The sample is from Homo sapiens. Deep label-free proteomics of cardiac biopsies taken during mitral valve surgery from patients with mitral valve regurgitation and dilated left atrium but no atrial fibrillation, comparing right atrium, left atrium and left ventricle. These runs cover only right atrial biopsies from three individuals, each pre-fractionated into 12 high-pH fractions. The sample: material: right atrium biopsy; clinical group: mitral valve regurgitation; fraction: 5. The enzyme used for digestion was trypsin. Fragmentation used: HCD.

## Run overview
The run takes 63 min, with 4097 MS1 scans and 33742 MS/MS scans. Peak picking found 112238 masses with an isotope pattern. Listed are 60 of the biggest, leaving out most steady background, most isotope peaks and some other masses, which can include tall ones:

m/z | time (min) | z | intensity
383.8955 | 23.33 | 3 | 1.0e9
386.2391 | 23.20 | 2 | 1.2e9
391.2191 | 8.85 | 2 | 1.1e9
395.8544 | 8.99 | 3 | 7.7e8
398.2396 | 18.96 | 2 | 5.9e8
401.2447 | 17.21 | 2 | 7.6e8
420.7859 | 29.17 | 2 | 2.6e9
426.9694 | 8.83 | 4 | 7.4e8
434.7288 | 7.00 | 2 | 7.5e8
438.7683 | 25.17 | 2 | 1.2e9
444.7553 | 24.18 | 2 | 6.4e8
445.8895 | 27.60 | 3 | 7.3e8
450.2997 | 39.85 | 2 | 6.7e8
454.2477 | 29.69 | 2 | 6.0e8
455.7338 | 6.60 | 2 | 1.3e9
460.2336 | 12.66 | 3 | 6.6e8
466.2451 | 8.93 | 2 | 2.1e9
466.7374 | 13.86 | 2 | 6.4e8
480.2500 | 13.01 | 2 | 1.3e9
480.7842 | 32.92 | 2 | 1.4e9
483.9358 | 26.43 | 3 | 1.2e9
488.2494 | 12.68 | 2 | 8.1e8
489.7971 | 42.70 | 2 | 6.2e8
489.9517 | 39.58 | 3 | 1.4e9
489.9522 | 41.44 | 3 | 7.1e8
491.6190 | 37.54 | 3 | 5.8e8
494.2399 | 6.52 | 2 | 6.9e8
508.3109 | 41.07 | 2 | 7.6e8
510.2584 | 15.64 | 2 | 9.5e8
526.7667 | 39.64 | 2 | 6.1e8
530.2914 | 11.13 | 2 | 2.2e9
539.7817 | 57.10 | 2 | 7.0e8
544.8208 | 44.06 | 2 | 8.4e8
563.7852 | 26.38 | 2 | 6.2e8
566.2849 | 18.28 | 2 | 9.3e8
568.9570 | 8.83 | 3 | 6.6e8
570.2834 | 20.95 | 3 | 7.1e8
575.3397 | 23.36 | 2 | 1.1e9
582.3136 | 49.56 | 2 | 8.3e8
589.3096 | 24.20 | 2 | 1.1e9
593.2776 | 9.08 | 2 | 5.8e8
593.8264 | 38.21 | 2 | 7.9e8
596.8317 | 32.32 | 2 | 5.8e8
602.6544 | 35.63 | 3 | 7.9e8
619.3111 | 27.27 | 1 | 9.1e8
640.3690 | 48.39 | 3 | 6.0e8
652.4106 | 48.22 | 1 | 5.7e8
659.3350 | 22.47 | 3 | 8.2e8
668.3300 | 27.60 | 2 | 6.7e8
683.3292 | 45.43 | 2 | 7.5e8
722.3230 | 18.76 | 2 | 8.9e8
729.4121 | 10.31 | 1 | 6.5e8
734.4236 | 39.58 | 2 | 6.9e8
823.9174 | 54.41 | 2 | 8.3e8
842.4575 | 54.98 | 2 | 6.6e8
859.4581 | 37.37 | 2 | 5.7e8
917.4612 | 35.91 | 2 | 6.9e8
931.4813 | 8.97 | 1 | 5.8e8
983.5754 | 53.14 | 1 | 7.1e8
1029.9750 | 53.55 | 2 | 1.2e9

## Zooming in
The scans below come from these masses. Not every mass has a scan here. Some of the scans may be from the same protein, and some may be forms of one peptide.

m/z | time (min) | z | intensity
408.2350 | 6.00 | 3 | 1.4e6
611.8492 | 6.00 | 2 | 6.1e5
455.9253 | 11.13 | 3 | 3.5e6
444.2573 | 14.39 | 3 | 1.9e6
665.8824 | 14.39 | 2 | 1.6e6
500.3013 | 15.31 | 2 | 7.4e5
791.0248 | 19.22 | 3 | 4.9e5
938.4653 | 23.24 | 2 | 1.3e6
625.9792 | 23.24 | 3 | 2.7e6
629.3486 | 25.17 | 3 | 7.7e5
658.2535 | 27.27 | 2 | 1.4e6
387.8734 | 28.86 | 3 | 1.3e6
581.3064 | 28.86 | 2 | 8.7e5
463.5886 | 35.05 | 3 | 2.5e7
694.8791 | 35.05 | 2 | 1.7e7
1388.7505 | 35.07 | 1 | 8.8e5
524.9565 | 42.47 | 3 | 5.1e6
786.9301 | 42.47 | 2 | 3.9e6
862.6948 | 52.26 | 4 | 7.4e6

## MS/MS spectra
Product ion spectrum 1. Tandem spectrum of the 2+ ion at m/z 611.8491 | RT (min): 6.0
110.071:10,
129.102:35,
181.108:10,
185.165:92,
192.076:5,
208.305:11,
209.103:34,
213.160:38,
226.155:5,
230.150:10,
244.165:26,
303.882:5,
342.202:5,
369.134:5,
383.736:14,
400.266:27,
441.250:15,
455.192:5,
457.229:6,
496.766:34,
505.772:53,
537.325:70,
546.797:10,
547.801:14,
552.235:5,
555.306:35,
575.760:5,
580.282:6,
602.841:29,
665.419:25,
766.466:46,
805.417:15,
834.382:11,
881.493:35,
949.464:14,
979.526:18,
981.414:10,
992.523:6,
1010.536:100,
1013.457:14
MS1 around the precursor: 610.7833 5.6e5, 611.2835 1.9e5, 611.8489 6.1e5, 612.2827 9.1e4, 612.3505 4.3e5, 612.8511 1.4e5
Potential peptides: {"LVEDTKHRPK": 0.99}
Annotation:
110.071 → immonium H
129.102 → y1-H2O
185.165 → a2
213.160 → b2
226.155 → y2-H2O
230.150 → int. TK
244.165 → y2
342.202 → b3
383.736 → y6++
400.266 → y3
441.250 → y7++
457.229 → b4
496.766 → y8-H2O++
505.772 → y8++
537.325 → y4
546.797 → y9-NH3++
555.306 → y9++
602.841 → p-H2O++
665.419 → y5
766.466 → y6
805.417 → b7-H2O
881.493 → y7
979.526 → b8
992.523 → y8-H2O
1010.536 → y8

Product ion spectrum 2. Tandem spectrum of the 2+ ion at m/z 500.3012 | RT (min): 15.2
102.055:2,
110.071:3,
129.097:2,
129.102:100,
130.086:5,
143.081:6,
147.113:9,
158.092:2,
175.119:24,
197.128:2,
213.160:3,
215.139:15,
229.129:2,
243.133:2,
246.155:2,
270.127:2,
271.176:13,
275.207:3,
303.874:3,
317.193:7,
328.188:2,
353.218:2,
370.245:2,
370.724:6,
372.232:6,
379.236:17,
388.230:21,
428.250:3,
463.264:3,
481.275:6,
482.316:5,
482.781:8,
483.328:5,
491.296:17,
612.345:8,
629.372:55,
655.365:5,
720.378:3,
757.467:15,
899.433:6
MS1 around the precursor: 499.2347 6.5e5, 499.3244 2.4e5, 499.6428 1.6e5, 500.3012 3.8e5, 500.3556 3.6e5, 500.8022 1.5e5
Potential peptides: {"ELKQLAAAR": 0.99}
Annotation:
102.055 → a1
143.081 → int. AA
158.092 → y1-NH3
175.119 → y1
215.139 → a2
229.129 → y2-NH3
243.133 → b2
246.155 → y2
317.193 → y3
353.218 → b3-H2O
370.245 → int. LKQ
370.724 → y7-NH3++
379.236 → y7++
388.230 → y4
481.275 → b4-H2O
483.328 → int. LKQL
491.296 → p-H2O++
612.345 → y6-NH3
629.372 → y6
757.467 → y7

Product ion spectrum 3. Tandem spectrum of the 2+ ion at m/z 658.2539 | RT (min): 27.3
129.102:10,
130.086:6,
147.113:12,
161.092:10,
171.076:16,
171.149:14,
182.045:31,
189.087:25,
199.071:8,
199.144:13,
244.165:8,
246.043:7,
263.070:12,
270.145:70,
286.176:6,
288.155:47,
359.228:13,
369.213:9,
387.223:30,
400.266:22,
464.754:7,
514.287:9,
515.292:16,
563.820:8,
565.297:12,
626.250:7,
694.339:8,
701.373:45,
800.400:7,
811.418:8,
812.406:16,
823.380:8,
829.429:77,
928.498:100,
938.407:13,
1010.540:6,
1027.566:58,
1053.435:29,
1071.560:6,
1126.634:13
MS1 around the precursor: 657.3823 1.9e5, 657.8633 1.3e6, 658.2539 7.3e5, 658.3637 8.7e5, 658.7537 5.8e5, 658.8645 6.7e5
Potential peptides: {"DM[Oxidation]DDEESW[Dioxidation]IK": 0.40}
Annotation:
129.102 → y1-H2O
130.086 → y1-NH3
147.113 → y1
199.071 → b2-CH4SO
263.070 → b2
565.297 → y4
626.250 → p-CH4SO++
694.339 → y5
823.380 → y6
938.407 → y7
1053.435 → y8

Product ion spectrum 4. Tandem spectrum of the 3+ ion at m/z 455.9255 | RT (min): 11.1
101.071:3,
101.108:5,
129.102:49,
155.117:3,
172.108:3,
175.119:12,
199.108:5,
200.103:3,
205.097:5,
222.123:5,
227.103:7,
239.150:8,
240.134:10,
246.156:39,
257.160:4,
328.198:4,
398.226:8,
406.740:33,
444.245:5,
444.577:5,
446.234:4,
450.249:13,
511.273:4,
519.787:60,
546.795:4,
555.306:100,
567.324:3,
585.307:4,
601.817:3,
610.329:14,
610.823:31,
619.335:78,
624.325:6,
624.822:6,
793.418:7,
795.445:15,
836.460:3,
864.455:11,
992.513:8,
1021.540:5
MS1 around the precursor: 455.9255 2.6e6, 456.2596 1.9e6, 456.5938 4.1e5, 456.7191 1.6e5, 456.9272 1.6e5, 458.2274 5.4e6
Potential peptides: {"KQAPEPLRAEAR": 0.99}
Annotation:
101.071 → immonium Q
101.108 → a1
172.108 → int. QA-CO
175.119 → y1
199.108 → int. PE-CO
200.103 → int. QA
227.103 → int. PE
239.150 → b2-H2O
240.134 → b2-NH3
246.156 → y2
257.160 → b2
328.198 → b3
398.226 → y7-NH3++
406.740 → y7++
446.234 → y4
450.249 → p-NH3+++
511.273 → y9-NH3++
519.787 → y9++
546.795 → y10-NH3++
555.306 → y10++
567.324 → int. PLRAE
585.307 → y5-NH3
610.329 → y11-H2O++
610.823 → y11-NH3++
619.335 → y11++
795.445 → y7-NH3
1021.540 → y9-NH3

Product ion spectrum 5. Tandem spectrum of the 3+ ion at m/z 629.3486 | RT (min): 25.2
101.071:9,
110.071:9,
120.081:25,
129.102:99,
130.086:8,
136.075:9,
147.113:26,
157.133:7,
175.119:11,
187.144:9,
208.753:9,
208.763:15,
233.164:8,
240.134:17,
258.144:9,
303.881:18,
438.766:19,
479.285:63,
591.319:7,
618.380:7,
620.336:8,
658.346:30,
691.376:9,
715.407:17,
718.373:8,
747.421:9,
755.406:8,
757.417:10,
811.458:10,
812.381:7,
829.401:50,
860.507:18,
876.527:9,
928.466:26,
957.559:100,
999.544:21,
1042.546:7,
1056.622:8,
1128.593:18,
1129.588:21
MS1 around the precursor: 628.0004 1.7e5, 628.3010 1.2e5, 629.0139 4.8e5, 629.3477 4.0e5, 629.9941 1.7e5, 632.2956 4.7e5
Potential peptides: {"KEIQDSQVPLEKETLK picked at isotope +1": 0.90}
Annotation:
101.071 → immonium Q
129.102 → y1-H2O
130.086 → y1-NH3
147.113 → y1
240.134 → b2-H2O
258.144 → b2
479.285 → y8++
618.380 → y5
747.421 → y6
812.381 → b7-NH3
829.401 → b7
860.507 → y7
928.466 → b8
957.559 → y8
1056.622 → y9

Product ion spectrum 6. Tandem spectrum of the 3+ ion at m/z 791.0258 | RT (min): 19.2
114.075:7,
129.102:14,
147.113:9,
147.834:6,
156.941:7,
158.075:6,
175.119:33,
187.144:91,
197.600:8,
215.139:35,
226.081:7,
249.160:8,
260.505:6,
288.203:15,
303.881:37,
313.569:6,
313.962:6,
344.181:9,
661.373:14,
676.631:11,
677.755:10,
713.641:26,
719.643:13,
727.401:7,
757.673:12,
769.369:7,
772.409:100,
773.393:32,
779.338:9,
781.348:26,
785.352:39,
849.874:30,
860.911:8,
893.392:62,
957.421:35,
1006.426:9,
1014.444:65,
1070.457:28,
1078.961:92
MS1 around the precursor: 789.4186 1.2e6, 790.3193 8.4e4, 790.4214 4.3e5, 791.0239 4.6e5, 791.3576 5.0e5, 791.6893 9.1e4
Potential peptides: {"TLENQSHETLEREN[Deamidated]QEC[Carbamidomethyl]PR": 0.45, "TLENQSHETLERENQ[Deamidated]EC[Carbamidomethyl]PR": 0.35}
Too few site-determining ions to place the modification firmly.
Annotation for the first candidate:
175.119 → y1
187.144 → a2
215.139 → b2
344.181 → b3
676.631 → y16+++
719.643 → y17+++
781.348 → y12++
785.352 → p-NH3+++
849.874 → y13++
893.392 → y14++
957.421 → y15++
1014.444 → y16++
1070.457 → y17-NH3++
1078.961 → y17++

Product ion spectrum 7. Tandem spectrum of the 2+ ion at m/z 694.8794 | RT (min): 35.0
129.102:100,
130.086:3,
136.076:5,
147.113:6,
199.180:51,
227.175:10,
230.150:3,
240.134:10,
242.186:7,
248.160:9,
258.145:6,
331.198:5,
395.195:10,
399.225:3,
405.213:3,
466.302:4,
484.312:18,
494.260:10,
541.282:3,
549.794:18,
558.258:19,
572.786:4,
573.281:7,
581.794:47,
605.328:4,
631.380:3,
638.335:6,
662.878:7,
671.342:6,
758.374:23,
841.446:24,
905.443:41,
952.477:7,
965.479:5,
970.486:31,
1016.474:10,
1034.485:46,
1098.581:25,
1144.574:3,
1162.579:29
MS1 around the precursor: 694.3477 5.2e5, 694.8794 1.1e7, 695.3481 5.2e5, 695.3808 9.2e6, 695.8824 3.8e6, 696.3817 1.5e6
Potential peptides: {"LIKEFSIYM[Oxidation]TK": 0.99}
Annotation:
129.102 → y1-H2O
130.086 → y1-NH3
136.076 → immonium Y
147.113 → y1
199.180 → a2
227.175 → b2
230.150 → y2-H2O
240.134 → int. KE-H2O
242.186 → int. IK
248.160 → y2
258.145 → int. KE
331.198 → y3-CH4SO
395.195 → y3
405.213 → int. KEF
466.302 → b4-H2O
484.312 → b4
494.260 → y4-CH4SO
549.794 → y9-CH4SO++
558.258 → y4
572.786 → y9-H2O++
573.281 → y9-NH3++
581.794 → y9++
631.380 → b5
638.335 → y10++
662.878 → p-CH4SO++
671.342 → y5
758.374 → y6
841.446 → y7-CH4SO
905.443 → y7
970.486 → y8-CH4SO
1016.474 → y8-H2O
1034.485 → y8
1098.581 → y9-CH4SO
1144.574 → y9-H2O
1162.579 → y9

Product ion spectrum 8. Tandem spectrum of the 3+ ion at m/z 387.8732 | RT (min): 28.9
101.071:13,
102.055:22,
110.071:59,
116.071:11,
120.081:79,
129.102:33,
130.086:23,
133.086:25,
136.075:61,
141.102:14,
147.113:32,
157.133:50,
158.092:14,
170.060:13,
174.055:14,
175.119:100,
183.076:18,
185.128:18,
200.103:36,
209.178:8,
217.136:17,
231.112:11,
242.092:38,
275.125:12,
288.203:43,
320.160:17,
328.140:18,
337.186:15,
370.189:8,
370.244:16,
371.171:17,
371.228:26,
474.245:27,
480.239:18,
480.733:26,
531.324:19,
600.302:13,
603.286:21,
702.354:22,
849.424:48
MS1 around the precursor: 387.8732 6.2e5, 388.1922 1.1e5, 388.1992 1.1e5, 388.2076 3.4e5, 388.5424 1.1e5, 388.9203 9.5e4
Potential peptides: {"LAQFVEHW[Trp->Kynurenin]K": 0.90}
Annotation:
101.071 → immonium Q
102.055 → immonium E
110.071 → immonium H
120.081 → immonium F
129.102 → y1-H2O
130.086 → y1-NH3
147.113 → y1
157.133 → a2
185.128 → b2
200.103 → int. AQ
320.160 → y2-NH3
328.140 → int. HW[Trp->Kynurenin]
337.186 → y2
474.245 → y3
480.239 → y7-H2O++
480.733 → y7-NH3++
603.286 → y4
702.354 → y5
849.424 → y6

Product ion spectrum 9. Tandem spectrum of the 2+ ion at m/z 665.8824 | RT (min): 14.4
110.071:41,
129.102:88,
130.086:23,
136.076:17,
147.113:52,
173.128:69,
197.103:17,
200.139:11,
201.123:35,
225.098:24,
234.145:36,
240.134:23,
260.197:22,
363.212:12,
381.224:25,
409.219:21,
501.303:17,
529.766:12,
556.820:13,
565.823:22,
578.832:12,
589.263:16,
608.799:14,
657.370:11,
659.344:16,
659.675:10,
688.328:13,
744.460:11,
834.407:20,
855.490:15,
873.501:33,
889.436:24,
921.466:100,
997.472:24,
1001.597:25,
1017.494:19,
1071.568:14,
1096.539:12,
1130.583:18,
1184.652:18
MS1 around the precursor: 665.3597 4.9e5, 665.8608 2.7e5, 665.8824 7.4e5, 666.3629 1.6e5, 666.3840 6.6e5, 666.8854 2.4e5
Potential peptides: {"SLEKENKELLK": 0.99}
Annotation:
129.102 → y1-H2O
130.086 → y1-NH3
147.113 → y1
173.128 → a2
201.123 → b2
260.197 → y2
501.303 → y8++
556.820 → y9-H2O++
565.823 → y9++
657.370 → p-NH3++
744.460 → y6
855.490 → y7-H2O
873.501 → y7
1001.597 → y8
1071.568 → b9
1184.652 → b10
Likely also present: AKLQTENGELAR, charge 2, m/z 665.36; its peaks: b2 200.139, y6 659.344, y8 889.436, y9 1017.494, y10 1130.583

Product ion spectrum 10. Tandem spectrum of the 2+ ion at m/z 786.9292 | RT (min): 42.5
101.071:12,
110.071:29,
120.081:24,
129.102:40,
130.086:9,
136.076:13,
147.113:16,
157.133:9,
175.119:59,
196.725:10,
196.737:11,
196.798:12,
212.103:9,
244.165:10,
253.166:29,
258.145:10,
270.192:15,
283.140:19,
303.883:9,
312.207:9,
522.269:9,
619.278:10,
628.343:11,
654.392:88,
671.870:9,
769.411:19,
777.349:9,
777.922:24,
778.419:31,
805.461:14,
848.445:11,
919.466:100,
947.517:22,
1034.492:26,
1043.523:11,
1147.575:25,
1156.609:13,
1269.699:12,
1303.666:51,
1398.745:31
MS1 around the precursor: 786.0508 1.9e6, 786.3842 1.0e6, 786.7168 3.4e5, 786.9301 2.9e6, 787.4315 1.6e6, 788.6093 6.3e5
Potential peptides: {"IRGVIDMGNSLIER": 0.99}
Annotation:
175.119 → y1
253.166 → b2-NH3
270.192 → b2
522.269 → b10++
654.392 → b6
777.922 → p-H2O++
778.419 → p-NH3++
919.466 → y8
1034.492 → y9
1043.523 → b10
1147.575 → y10
1156.609 → b11
1269.699 → b12
1303.666 → y12
1398.745 → b13

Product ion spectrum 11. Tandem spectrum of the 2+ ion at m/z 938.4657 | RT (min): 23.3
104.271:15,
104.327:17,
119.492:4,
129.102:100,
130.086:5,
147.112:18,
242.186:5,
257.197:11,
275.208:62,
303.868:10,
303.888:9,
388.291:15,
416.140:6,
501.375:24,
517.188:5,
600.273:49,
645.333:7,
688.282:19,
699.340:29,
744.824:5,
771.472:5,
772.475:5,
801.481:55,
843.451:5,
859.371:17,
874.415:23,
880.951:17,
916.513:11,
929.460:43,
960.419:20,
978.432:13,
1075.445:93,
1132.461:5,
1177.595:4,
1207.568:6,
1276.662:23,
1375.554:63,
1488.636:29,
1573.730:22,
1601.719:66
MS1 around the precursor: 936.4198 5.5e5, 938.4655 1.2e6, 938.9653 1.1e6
Potential peptides: {"DRVNDVC[Carbamidomethyl]TN[Deamidated]GQDLIKK": 0.99}
Annotation:
129.102 → y1-H2O
130.086 → y1-NH3
147.112 → y1
242.186 → int. IK
257.197 → y2-H2O
275.208 → y2
388.291 → y3
416.140 → int. N[Deamidated]GQD
501.375 → y4
600.273 → b5
688.282 → b12++
699.340 → b6
744.824 → b13++
801.481 → y7
859.371 → b7
880.951 → y15++
916.513 → y8
929.460 → p-H2O++
960.419 → b8
1075.445 → b9
1132.461 → b10
1177.595 → y10
1276.662 → y11
1375.554 → b12
1488.636 → b13
1573.730 → a14
1601.719 → b14

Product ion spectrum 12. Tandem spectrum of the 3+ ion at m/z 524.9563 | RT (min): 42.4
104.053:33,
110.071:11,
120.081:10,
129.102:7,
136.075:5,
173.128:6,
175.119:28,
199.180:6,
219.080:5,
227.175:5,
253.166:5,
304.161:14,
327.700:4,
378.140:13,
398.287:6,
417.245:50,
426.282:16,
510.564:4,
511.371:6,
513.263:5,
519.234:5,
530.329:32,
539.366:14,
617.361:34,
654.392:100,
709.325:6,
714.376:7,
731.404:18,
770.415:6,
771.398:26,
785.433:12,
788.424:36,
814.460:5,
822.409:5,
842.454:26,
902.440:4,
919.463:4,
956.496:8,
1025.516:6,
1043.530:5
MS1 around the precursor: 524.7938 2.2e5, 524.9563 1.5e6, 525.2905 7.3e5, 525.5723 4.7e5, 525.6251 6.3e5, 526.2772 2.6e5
The same neutral mass as scan 10, in a different charge state and at about the same time. Recurring here: that scan's b6, b10, y1 and y8.
Potential peptides: {"IRGVIDMGNSLIER": 0.99}
Annotation:
104.053 → immonium M
175.119 → y1
199.180 → int. LI-CO
227.175 → int. LI
253.166 → b2-NH3
304.161 → y2
327.700 → b6++
398.287 → a4
417.245 → y3
426.282 → b4
511.371 → a5
513.263 → b10-H2O++
530.329 → y4
539.366 → b5
617.361 → y5
654.392 → b6
714.376 → y6-NH3
731.404 → y6
770.415 → y7-H2O
771.398 → y7-NH3
785.433 → b7
788.424 → y7
814.460 → a8
842.454 → b8
902.440 → y8-NH3
919.463 → y8
956.496 → b9
1025.516 → b10-H2O
1043.530 → b10

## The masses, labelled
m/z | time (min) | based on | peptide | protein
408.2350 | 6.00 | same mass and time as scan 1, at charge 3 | LVEDTKHRPK | MRPL9
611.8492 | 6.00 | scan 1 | LVEDTKHRPK | MRPL9
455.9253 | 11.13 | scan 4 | KQAPEPLRAEAR | NES
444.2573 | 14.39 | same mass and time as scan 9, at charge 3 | SLEKENKELLK | NES
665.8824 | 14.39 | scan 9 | SLEKENKELLK | NES
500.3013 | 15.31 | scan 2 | ELKQLAAAR | SPTAN1
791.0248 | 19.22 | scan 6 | TLENQSHETLEREN[Deamidated]QEC[Carbamidomethyl]PR (only a guess) | NES, if the peptide is right
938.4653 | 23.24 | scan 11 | DRVNDVC[Carbamidomethyl]TN[Deamidated]GQDLIKK | SPTAN1
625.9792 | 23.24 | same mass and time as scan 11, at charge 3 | DRVNDVC[Carbamidomethyl]TN[Deamidated]GQDLIKK | SPTAN1
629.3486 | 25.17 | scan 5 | KEIQDSQVPLEKETLK picked at isotope +1 | NES
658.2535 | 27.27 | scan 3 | DM[Oxidation]DDEESW[Dioxidation]IK (only a guess) | SPTAN1, if the peptide is right
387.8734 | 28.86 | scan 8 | LAQFVEHW[Trp->Kynurenin]K | SPTAN1
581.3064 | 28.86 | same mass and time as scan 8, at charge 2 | LAQFVEHW[Trp->Kynurenin]K | SPTAN1
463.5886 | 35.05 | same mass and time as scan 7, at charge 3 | LIKEFSIYM[Oxidation]TK | GOT2
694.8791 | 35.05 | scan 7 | LIKEFSIYM[Oxidation]TK | GOT2
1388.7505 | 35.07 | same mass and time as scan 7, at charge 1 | LIKEFSIYM[Oxidation]TK | GOT2
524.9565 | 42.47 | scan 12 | IRGVIDMGNSLIER | SPTAN1
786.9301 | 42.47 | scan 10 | IRGVIDMGNSLIER | SPTAN1
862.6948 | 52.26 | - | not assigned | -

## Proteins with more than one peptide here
- Scans 2, 8, 10, 11 and 12: 4 peptides of Spectrin alpha chain, non-erythrocytic 1 (SPTAN1, Q13813). These scans cover residues 1606-1619, 1845-1862 and 1924-1939 of its 2472 residues. Scan 3 may belong here too.
- Scans 4, 5 and 9: 3 peptides of Nestin (NES, P48681). These scans cover residues 422-433, 532-547 and 588-598 of its 1621 residues. Scan 6 may belong here too.